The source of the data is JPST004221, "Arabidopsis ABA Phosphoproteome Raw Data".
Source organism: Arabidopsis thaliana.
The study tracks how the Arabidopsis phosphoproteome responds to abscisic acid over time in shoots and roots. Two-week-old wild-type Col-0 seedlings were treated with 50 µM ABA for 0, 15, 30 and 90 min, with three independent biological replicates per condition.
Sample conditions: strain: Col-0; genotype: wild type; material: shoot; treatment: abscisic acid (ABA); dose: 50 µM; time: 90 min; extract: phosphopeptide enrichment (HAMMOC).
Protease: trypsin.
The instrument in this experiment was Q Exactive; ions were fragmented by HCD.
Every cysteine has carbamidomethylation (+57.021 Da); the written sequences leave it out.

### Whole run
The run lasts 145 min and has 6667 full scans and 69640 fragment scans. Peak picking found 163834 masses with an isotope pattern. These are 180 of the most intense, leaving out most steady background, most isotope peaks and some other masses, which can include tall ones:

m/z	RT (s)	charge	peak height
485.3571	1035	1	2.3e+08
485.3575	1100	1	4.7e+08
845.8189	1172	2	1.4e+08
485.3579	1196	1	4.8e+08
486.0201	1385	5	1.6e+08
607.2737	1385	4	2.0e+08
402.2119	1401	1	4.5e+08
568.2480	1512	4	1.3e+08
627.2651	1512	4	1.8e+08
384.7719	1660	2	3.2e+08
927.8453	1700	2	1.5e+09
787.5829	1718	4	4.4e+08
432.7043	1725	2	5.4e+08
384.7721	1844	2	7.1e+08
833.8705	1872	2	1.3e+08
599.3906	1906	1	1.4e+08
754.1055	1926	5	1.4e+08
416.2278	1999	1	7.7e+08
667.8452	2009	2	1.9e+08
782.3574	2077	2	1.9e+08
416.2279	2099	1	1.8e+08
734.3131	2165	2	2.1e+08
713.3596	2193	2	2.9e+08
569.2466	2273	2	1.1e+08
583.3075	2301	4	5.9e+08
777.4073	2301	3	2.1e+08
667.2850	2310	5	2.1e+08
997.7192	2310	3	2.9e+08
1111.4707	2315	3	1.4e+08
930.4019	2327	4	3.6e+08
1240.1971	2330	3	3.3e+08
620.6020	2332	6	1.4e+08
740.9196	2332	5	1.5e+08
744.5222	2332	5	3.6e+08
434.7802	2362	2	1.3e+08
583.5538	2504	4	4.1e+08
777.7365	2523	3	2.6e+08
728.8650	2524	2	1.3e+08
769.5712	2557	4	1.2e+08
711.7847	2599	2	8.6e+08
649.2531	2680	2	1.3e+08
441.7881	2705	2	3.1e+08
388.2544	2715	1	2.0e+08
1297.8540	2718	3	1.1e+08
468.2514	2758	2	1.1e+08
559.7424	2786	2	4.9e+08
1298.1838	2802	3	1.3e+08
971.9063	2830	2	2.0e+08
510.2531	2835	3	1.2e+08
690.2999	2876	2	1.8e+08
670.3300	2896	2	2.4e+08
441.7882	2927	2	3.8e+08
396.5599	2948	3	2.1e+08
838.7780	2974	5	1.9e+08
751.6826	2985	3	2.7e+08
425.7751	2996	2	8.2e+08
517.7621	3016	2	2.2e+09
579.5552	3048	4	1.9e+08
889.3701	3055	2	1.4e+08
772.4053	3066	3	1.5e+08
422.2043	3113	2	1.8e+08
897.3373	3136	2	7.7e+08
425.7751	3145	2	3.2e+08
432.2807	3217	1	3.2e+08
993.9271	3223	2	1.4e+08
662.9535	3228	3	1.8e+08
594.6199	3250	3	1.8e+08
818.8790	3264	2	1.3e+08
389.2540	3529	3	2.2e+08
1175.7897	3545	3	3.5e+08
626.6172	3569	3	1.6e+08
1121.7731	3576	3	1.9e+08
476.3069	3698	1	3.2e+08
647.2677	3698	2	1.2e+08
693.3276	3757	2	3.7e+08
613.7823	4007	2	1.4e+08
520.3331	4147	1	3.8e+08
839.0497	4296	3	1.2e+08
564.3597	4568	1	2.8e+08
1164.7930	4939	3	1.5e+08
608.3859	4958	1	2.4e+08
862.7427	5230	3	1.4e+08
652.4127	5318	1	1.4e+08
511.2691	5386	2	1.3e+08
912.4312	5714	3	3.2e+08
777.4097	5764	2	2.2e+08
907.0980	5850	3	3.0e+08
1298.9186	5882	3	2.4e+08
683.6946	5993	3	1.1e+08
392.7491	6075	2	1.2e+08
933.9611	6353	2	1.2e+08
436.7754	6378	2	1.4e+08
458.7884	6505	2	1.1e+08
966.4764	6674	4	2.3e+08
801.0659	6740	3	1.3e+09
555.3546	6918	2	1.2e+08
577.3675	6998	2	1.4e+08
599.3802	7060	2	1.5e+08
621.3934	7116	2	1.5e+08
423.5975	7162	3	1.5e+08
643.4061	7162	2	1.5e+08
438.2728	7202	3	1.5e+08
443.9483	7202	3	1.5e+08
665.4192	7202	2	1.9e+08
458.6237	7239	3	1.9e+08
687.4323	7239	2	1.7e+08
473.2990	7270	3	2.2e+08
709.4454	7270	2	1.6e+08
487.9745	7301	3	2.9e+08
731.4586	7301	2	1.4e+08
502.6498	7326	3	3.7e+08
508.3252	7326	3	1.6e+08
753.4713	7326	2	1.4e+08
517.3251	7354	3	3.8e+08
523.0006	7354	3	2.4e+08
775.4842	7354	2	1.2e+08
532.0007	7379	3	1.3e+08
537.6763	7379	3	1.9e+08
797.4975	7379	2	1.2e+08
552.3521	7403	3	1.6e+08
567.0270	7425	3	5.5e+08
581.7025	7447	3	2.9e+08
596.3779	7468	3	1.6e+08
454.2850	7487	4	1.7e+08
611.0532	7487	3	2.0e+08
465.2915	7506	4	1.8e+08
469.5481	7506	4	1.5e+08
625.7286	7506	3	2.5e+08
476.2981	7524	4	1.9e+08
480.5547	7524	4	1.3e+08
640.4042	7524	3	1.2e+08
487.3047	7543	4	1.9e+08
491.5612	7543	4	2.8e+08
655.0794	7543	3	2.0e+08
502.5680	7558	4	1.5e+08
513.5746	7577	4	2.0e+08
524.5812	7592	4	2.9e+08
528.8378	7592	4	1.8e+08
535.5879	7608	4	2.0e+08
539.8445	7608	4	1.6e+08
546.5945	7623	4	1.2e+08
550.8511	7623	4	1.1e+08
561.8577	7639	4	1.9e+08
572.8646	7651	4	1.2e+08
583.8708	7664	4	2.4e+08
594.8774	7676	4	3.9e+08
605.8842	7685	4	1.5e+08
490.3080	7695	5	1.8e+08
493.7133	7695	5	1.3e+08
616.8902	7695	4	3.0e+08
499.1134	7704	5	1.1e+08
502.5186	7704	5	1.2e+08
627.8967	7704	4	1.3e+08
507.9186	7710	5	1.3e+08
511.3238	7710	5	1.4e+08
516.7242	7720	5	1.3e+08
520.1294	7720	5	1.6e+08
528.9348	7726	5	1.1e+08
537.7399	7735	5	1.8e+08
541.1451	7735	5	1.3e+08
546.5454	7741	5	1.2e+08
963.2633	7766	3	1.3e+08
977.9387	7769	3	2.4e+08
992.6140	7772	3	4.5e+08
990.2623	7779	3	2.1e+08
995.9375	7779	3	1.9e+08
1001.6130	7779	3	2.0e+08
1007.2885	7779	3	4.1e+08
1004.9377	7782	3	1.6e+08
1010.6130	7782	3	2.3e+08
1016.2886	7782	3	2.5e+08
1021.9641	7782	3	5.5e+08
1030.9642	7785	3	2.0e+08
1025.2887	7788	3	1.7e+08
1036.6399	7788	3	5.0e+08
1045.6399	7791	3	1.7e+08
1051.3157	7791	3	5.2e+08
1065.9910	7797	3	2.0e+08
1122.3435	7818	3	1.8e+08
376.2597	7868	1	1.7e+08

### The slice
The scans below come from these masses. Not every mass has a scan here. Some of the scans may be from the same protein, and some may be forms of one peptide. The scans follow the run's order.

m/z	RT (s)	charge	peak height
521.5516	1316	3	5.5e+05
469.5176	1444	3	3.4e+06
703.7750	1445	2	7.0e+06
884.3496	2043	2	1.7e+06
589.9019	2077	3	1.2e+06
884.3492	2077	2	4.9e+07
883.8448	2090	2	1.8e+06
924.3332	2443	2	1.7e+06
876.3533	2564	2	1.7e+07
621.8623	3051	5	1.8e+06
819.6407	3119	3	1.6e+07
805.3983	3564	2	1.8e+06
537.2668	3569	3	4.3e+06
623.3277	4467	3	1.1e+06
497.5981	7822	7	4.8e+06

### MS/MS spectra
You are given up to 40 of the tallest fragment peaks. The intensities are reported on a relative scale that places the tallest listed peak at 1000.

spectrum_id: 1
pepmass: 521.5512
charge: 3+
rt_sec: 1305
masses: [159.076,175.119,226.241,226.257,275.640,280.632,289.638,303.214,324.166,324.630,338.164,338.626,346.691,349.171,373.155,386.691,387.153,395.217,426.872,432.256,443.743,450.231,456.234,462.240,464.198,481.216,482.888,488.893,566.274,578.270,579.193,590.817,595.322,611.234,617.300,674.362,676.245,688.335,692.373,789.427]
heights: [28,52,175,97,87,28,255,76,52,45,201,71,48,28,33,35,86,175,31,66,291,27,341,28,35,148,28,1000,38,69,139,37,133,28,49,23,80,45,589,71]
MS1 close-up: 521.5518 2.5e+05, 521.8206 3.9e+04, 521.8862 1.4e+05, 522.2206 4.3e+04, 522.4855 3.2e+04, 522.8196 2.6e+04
Assigned peaks:
175.119  y1 +R
303.214  y2 +K
432.256  y3 +E
595.322  y4 +Y
692.373  y5 +P
346.691  y5++
789.427  y6 +P
395.217  y6++
443.743  y7++ +P
674.362  y5-H2O
579.193  b5-H3PO4
676.245  b6-H3PO4
338.626  b6-H3PO4++
387.153  b7-H3PO4++
159.076  a2
488.893  parent-H3PO4+++
Peptide call: GES(ph)RS(ph)PPPYEKR
Certainty: confident, 99%

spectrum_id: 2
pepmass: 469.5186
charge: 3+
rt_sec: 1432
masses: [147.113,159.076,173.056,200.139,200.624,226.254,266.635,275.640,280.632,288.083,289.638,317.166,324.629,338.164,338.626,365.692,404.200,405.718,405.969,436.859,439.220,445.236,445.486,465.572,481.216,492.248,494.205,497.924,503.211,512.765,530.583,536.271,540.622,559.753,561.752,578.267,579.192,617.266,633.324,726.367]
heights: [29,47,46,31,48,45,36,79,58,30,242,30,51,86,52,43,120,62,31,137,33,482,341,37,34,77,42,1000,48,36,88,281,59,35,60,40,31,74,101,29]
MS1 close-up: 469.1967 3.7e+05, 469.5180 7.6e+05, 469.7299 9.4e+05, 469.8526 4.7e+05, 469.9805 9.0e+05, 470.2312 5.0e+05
Relative to scan 1, the neutral mass is about 156.10 Da lighter. Moved by the same mass, divided by the ion's charge: that scan's y2 to 147.113 (y1 here), y4 to 439.220 (y3 here), y5 to 536.271 (y4 here), y6 to 633.324 (y5 here), y6++ to 317.166 (y5++ here).
Assigned peaks:
147.113  y1 +K
439.220  y3 +YE
536.271  y4 +P
633.324  y5 +P
317.166  y5++
365.692  y6++ +P
561.752  y9-H3PO4++
579.192  b5-H3PO4
338.626  b6-H3PO4++
159.076  a2
436.859  parent-H3PO4+++
Peptide call: GES(ph)RS(ph)PPPYEK
Certainty: confident, 99%

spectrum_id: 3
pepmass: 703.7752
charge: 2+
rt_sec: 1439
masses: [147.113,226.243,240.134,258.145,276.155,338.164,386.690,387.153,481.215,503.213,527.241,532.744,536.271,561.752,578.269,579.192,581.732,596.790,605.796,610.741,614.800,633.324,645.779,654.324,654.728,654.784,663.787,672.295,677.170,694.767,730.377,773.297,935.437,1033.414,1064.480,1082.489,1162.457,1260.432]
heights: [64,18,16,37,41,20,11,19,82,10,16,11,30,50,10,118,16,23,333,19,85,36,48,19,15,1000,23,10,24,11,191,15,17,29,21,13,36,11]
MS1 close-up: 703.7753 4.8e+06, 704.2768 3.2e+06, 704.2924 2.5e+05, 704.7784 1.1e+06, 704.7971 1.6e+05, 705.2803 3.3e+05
The same neutral mass as scan 2, in a different charge state and at about the same time. Recurring here: scan 2's y1, y4 and y5.
Assigned peaks:
147.113  y1 +K
276.155  y2 +E
536.271  y4 +PY
633.324  y5 +P
730.377  y6 +P
527.241  y8++ +RS(ph)
610.741  y9++ +S(ph)
677.170  b5
1260.432  b10
258.145  y2-H2O
561.752  y9-H3PO4++
579.192  b5-H3PO4
773.297  b7-H3PO4
387.153  b7-H3PO4++
1033.414  b9-H3PO4
1162.457  b10-H3PO4
581.732  b10-H3PO4++
654.784  parent-H3PO4++
694.767  parent-H2O++
Peptide call: GES(ph)RS(ph)PPPYEK
Certainty: confident, 99%

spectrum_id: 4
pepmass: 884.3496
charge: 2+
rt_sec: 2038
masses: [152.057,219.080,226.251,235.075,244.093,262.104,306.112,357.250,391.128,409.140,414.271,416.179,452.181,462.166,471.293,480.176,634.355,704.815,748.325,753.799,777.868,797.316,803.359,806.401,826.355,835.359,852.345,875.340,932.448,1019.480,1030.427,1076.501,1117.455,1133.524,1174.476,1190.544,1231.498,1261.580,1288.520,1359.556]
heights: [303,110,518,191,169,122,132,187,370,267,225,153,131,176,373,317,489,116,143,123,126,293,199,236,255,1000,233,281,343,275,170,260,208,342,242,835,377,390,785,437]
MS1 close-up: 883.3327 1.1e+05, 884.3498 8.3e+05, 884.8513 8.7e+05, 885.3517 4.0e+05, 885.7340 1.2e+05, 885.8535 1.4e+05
Assigned peaks:
357.250  y3 +PIK
414.271  y4 +G
471.293  y5 +G
634.355  y6 +Y
806.401  y8 +GD
1030.427  y10 +GS(ph)
1117.455  y11 +S
1174.476  y12 +G
1231.498  y13 +G
1288.520  y14 +G
1359.556  y15 +A
753.799  y16++ +M(ox)
797.316  y17++ +S
262.104  b3 +SSS
409.140  b4 +M(ox)
480.176  b5 +A
932.448  y10-H3PO4
1019.480  y11-H3PO4
1076.501  y12-H3PO4
1133.524  y13-H3PO4
1190.544  y14-H3PO4
1261.580  y15-H3PO4
704.815  y16-H3PO4++
748.325  y17-H3PO4++
244.093  b3-H2O
391.128  b4-H2O
416.179  b5-CH4SO
462.166  b5-H2O
452.181  a5
835.359  parent-H3PO4++
852.345  parent-CH4SO++
875.340  parent-H2O++
219.080  int M(ox)A
235.075  int SM(ox)
306.112  int SM(ox)A
Peptide call: SSSM(ox)AGGGSGS(ph)GDYGGPIK
Certainty: confident, 98%

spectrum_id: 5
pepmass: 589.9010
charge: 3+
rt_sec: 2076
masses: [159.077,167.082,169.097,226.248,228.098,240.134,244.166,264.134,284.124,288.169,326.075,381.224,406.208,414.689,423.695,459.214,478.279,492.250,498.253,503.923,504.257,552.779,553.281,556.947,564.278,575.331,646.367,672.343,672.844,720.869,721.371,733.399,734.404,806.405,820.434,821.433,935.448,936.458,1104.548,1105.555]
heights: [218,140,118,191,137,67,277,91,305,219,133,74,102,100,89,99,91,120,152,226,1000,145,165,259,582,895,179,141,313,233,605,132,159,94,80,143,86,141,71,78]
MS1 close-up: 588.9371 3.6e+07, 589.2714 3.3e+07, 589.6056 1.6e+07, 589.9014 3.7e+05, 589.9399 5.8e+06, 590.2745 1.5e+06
Assigned peaks:
806.405  y8
Peptide call: S(ph)SSM(ox)AGGGSGSGDYGGPIK
Certainty: doubtful, 25%
Lower-ranked matches: SS(ph)SM(ox)AGGGSGSGDYGGPIK - doubtful, 10%; SSS(ph)M(ox)AGGGSGSGDYGGPIK - doubtful, 10%; SSSM(ox)AGGGS(ph)GSGDYGGPIK - doubtful, 5%
Too few site-determining ions to place the modification firmly.

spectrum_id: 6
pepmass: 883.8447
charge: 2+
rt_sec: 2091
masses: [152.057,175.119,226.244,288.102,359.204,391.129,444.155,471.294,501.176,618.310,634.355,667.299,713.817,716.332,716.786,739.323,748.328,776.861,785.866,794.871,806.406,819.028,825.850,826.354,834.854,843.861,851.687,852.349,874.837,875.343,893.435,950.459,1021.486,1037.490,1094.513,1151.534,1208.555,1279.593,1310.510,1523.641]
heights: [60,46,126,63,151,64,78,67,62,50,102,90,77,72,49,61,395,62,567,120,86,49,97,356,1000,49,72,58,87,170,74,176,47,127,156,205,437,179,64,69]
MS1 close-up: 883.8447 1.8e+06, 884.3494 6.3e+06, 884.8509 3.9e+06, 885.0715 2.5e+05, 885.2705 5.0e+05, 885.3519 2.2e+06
Assigned peaks:
175.119  y1 +R
359.204  y3 +PS
1021.486  y8
667.299  y12-H3PO4++
1310.510  b12-H3PO4
834.854  parent-H3PO4++
874.837  parent-H2O++
875.343  parent-NH3++
Peptide call: GYDGADS(ph)PIRES(ph)PSR
Certainty: tentative, 45%
Lower-ranked matches: GYDGADS(ph)PLRES(ph)PSR - tentative, 45%
These differ only by I and L, which have the same mass.

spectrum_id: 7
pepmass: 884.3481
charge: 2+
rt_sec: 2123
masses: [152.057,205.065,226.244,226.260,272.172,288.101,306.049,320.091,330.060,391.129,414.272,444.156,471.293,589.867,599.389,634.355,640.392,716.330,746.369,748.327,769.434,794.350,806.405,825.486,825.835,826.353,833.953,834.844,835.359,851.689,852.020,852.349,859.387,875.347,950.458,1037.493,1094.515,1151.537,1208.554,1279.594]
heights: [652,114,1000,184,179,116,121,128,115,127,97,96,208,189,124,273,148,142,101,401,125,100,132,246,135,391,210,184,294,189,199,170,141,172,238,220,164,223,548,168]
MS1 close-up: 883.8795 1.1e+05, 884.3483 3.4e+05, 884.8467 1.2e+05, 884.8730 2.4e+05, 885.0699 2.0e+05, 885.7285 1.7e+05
Same precursor as scan 4. A modification may sit on another residue here, which would move the fragments between the two sites. Shared peaks include that scan's y4, y5, y6 and y8.
Assigned peaks:
414.272  y4
471.293  y5 +G
634.355  y6 +Y
806.405  y8 +GD
950.458  y10 +GS
1037.493  y11 +S
1094.515  y12 +G
1151.537  y13 +G
1208.554  y14 +G
1279.594  y15 +A
748.327  y17-H3PO4++
391.129  b4-H3PO4
835.359  parent-H3PO4++
852.349  parent-CH4SO++
875.347  parent-H2O++
Peptide call: SSS(ph)M(ox)AGGGSGSGDYGGPIK
Certainty: leaning, 65%
Lower-ranked matches: S(ph)SSM(ox)AGGGSGSGDYGGPIK - doubtful, 20%; SS(ph)SM(ox)AGGGSGSGDYGGPIK - doubtful, 10%
Too few site-determining ions to place the modification firmly.

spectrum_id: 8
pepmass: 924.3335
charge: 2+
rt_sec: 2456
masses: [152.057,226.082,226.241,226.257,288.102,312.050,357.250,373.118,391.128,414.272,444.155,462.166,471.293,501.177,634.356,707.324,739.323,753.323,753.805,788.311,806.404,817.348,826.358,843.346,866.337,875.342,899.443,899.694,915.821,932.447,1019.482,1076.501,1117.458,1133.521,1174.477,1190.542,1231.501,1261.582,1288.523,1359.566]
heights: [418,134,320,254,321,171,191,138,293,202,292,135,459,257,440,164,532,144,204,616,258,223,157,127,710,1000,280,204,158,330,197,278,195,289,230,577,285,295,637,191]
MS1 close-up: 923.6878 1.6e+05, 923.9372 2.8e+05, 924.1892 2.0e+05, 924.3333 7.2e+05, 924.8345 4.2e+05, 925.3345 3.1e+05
Against scan 4, the neutral mass is about 79.97 Da heavier. Shared peaks include that scan's y6, y8, y11, y12, y13, y14, y15 and y16++.
Assigned peaks:
357.250  y3 +PIK
414.272  y4 +G
471.293  y5 +G
634.356  y6 +Y
806.404  y8 +GD
1117.458  y11 +SGS(ph)
1174.477  y12 +G
1231.501  y13 +G
1288.523  y14 +G
1359.566  y15 +A
753.805  y16++ +M(ox)
932.447  y10-H3PO4
1019.482  y11-H3PO4
1076.501  y12-H3PO4
1133.521  y13-H3PO4
1190.542  y14-H3PO4
1261.582  y15-H3PO4
788.311  y17-H3PO4++
391.128  b4-H3PO4
462.166  b5-H3PO4
875.342  parent-H3PO4++
915.821  parent-NH3++
Peptide call: SSS(ph)M(ox)AGGGSGS(ph)GDYGGPIK
Certainty: leaning, 70%
Lower-ranked matches: SS(ph)SM(ox)AGGGSGS(ph)GDYGGPIK - doubtful, 15%; SSS(ph)M(ox)AGGGS(ph)GSGDYGGPIK - doubtful, 5%; S(ph)SSM(ox)AGGGSGS(ph)GDYGGPIK - doubtful, 5%
Too few site-determining ions to place the modification firmly.

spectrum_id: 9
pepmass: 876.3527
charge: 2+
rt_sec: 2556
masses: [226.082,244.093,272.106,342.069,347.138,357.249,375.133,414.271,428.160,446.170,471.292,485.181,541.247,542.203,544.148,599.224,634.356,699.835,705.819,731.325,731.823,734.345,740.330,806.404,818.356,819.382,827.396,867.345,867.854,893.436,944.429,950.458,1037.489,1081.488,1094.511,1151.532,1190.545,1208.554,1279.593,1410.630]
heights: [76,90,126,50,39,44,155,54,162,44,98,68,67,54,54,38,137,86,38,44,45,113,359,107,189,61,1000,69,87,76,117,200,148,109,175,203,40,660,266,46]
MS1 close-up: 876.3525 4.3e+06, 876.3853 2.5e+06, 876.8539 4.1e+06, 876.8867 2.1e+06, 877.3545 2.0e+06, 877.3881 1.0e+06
Assigned peaks:
357.249  y3 +PIK
414.271  y4 +G
471.292  y5 +G
634.356  y6 +Y
806.404  y8 +GD
893.436  y9 +S
950.458  y10 +G
1037.489  y11 +S
1094.511  y12 +G
1151.532  y13 +G
1208.554  y14 +G
1279.593  y15 +A
1410.630  y16 +M
705.819  y16++
342.069  b3 +SSS(ph)
544.148  b5 +MA
1190.545  y14-H2O
740.330  y17-H3PO4++
244.093  b3-H3PO4
375.133  b4-H3PO4
446.170  b5-H3PO4
867.345  parent-H2O++
Peptide call: SSS(ph)MAGGGSGSGDYGGPIK
Certainty: tentative, 40%
Lower-ranked matches: S(ph)SSMAGGGSGSGDYGGPIK - doubtful, 30%; SS(ph)SMAGGGSGSGDYGGPIK - doubtful, 30%
Too few site-determining ions to place the modification firmly.

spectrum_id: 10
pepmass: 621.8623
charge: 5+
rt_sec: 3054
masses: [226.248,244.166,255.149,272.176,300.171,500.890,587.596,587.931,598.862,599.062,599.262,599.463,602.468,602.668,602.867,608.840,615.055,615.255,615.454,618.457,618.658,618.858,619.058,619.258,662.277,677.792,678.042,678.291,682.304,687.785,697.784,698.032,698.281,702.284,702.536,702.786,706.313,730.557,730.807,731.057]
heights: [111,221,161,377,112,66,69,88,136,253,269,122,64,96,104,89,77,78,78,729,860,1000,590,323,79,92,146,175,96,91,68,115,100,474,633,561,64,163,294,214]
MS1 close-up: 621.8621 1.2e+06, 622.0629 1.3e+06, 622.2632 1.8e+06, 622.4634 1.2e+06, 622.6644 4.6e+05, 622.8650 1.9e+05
Assigned peaks:
244.166  y2 +PK
682.304  y11++
500.890  y12+++ +H
587.596  y14+++ +PY
300.171  b2 +WL
272.176  a2
618.457  parent-NH3^5
587.931  y14+++ isotope
618.658  parent-NH3^5 isotope
618.858  parent-NH3^5 2nd isotope
619.058  parent-NH3^5 3rd isotope
Peptide call: WLCCACHVEEPYHSSENEHLRS(ph)PK
Certainty: tentative, 50%
Lower-ranked matches: WLCCACHVEEPYHS(ph)SENEHLRSPK - doubtful, 5%
Too few site-determining ions to place the modification firmly.

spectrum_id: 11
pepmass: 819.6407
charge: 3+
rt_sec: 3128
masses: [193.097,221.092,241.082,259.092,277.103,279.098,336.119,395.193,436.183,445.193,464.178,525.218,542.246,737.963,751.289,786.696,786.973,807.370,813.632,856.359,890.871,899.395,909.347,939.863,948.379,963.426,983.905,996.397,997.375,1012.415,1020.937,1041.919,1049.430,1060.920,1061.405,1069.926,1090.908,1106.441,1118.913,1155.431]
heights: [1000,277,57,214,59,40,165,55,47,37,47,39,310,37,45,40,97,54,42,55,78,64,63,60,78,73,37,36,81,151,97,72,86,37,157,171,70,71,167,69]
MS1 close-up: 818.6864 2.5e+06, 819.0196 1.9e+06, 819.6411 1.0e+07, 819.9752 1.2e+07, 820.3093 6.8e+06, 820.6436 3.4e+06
Assigned peaks:
277.103  y2 +EE
445.193  y4 +PA
542.246  y5 +P
1049.430  y9
525.218  y9++
751.289  y12++ +RES(ph)
856.359  y14++ +PI
939.863  y15++ +S(ph)
997.375  y16++ +D
1061.405  y18++ +GA
1118.913  y19++ +D
221.092  b2 +GY
336.119  b3 +D
464.178  b5 +GA
1090.908  b19++
1155.431  b20++ +E
259.092  y2-H2O
807.370  y14-H3PO4++
890.871  y15-H3PO4++
948.379  y16-H3PO4++
983.905  y17-H3PO4++
1012.415  y18-H3PO4++
1069.926  y19-H3PO4++
909.347  b16-H3PO4++
1041.919  b19-H3PO4++
1106.441  b20-H3PO4++
193.097  a2
436.183  a5
813.632  parent-H2O+++
279.098  int YD
395.193  int PPAE
Peptide call: GYDGADS(ph)PIRES(ph)PSRS(ph)PPAEE
Certainty: tentative, 40%
Lower-ranked matches: GYDGADS(ph)PLRES(ph)PSRS(ph)PPAEE - tentative, 40%; GYDGADS(ph)PIRES(ph)PS(ph)RSPPAEE - doubtful, 20%

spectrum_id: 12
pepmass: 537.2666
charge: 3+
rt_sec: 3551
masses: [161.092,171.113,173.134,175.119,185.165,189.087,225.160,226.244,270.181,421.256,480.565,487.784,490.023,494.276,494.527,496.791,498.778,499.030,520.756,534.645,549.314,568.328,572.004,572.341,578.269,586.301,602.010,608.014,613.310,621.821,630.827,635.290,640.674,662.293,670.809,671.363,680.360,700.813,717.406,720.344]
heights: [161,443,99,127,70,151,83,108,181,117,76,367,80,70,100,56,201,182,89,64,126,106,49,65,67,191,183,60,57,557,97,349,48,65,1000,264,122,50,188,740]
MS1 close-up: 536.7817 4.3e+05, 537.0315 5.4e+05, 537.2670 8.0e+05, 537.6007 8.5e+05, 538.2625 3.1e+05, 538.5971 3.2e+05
Assigned peaks:
175.119  y1 +R
421.256  y3 +FV
549.314  y4 +Q
717.406  y6 +PA
520.756  y8++ +RS(ph)
578.269  y9++ +D
635.290  y10++ +N
670.809  y11++ +A
720.344  y12++ +V
480.565  y12+++
171.113  b2 +GL
270.181  b3 +V
586.301  y10-H3PO4++
621.821  y11-H3PO4++
662.293  y11-NH3++
Peptide call: GLVANDRS(ph)PAQFVR
Certainty: confident, 99%

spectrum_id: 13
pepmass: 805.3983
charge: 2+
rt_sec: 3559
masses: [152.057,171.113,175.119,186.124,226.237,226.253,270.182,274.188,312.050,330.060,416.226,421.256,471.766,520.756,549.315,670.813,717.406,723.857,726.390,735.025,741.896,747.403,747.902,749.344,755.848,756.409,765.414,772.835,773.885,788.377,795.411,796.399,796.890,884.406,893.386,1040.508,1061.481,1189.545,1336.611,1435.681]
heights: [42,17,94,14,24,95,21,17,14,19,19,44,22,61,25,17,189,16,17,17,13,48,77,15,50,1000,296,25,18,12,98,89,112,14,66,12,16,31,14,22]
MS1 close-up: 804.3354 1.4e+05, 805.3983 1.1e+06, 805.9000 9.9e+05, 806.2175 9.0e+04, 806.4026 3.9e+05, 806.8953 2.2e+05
The same neutral mass as scan 12, in a different charge state and at about the same time. Shared peaks include scan 12's b2, b3, y1, y3, y4, y6, y8++ and y11++.
Assigned peaks:
175.119  y1 +R
274.188  y2 +V
421.256  y3 +F
549.315  y4 +Q
717.406  y6 +PA
884.406  y7 +S(ph)
1040.508  y8 +R
520.756  y8++
670.813  y11++ +AND
171.113  b2 +GL
270.182  b3 +V
726.390  b7
893.386  b8 +S(ph)
1061.481  b10 +PA
1189.545  b11 +Q
1336.611  b12 +F
1435.681  b13 +V
471.766  y8-H3PO4++
795.411  b8-H3PO4
756.409  parent-H3PO4++
796.399  parent-H2O++
796.890  parent-NH3++
Peptide call: GLVANDRS(ph)PAQFVR
Certainty: confident, 99%

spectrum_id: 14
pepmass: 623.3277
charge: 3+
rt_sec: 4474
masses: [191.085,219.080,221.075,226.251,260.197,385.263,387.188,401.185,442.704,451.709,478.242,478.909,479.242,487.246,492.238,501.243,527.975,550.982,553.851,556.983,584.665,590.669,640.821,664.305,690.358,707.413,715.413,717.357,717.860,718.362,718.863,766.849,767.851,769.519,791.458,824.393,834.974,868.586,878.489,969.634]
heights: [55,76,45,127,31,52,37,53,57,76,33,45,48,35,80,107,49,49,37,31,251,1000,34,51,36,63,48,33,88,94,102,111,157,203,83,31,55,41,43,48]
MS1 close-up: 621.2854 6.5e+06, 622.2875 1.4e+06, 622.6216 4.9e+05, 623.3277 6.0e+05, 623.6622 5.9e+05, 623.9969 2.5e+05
Assigned peaks:
260.197  y2 +LK
769.519  y7
385.263  y7++
868.586  y8 +V
969.634  y9 +T
553.851  y10++ +H
715.413  y13++ +GEH
664.305  b6-H3PO4
401.185  b7-H3PO4++
451.709  b8-H3PO4++
501.243  b9-H3PO4++
590.669  parent-H3PO4+++
Peptide call: (ac)-S(ph)TKGEHHTVPLSVLLK
Certainty: leaning, 70%
Lower-ranked matches: (ac)-ST(ph)KGEHHTVPLSVLLK - doubtful, 20%
Too few site-determining ions to place the modification firmly.

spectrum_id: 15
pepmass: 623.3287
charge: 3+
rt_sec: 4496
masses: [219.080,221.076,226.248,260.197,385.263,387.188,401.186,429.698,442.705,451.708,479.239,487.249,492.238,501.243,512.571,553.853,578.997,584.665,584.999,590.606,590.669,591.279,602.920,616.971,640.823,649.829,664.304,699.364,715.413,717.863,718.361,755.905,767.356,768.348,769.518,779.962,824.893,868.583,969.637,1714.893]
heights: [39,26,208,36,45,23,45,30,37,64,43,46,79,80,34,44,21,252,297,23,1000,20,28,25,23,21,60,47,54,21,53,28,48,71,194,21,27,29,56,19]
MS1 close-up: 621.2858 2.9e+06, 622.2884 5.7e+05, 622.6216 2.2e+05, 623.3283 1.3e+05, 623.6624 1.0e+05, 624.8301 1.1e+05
Assigned peaks:
260.197  y2 +LK
769.518  y7
385.263  y7++
868.583  y8 +V
969.637  y9 +T
553.853  y10++ +H
715.413  y13++ +GEH
664.304  b6-H3PO4
401.186  b7-H3PO4++
451.708  b8-H3PO4++
501.243  b9-H3PO4++
649.829  b12-H3PO4++
699.364  b13-H3PO4++
755.905  b14-H3PO4++
590.669  parent-H3PO4+++
Peptide call: (ac)-S(ph)TKGEHHTVPLSVLLK
Certainty: leaning, 70%
Lower-ranked matches: (ac)-ST(ph)KGEHHTVPLSVLLK - doubtful, 30%
Too few site-determining ions to place the modification firmly.

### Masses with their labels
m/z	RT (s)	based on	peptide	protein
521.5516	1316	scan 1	GES(ph)RS(ph)PPPYEKR	RS41
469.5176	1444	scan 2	GES(ph)RS(ph)PPPYEK	RS41
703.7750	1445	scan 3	GES(ph)RS(ph)PPPYEK	RS41
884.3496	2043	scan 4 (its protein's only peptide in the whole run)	SSSM(ox)AGGGSGS(ph)GDYGGPIK	hypothetical protein (A0A7G2F9Q3) (rests on one peptide)
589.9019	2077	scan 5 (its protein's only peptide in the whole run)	S(ph)SSM(ox)AGGGSGSGDYGGPIK (only a guess)	hypothetical protein (A0A7G2F9Q3), if the peptide is right (rests on one peptide)
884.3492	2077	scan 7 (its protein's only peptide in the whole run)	SSS(ph)M(ox)AGGGSGSGDYGGPIK (site uncertain)	hypothetical protein (A0A7G2F9Q3) (rests on one peptide)
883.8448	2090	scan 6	GYDGADS(ph)PIRES(ph)PSR (I or L uncertain)	RS41
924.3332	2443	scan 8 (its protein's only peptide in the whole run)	SSS(ph)M(ox)AGGGSGS(ph)GDYGGPIK (site uncertain)	hypothetical protein (A0A7G2F9Q3) (rests on one peptide)
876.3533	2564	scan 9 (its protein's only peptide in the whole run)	SSS(ph)MAGGGSGSGDYGGPIK (site uncertain)	hypothetical protein (A0A7G2F9Q3) (rests on one peptide)
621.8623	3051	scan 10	WLCCACHVEEPYHSSENEHLRS(ph)PK (only a guess)	PTI13, if the peptide is right
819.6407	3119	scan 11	GYDGADS(ph)PIRES(ph)PSRS(ph)PPAEE (site uncertain)	RS41
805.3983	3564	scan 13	GLVANDRS(ph)PAQFVR	PTI13
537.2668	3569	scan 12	GLVANDRS(ph)PAQFVR	PTI13
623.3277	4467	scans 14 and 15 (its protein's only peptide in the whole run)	(ac)-S(ph)TKGEHHTVPLSVLLK (site uncertain)	At1g47380 (rests on one peptide)
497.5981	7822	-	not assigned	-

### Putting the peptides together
- Scans 1, 2, 3, 6 and 11: 4 peptides of Serine/arginine-rich splicing factor RS41 (RS41, P92966). These scans cover residues 270-281 and 336-356 of its 356 residues.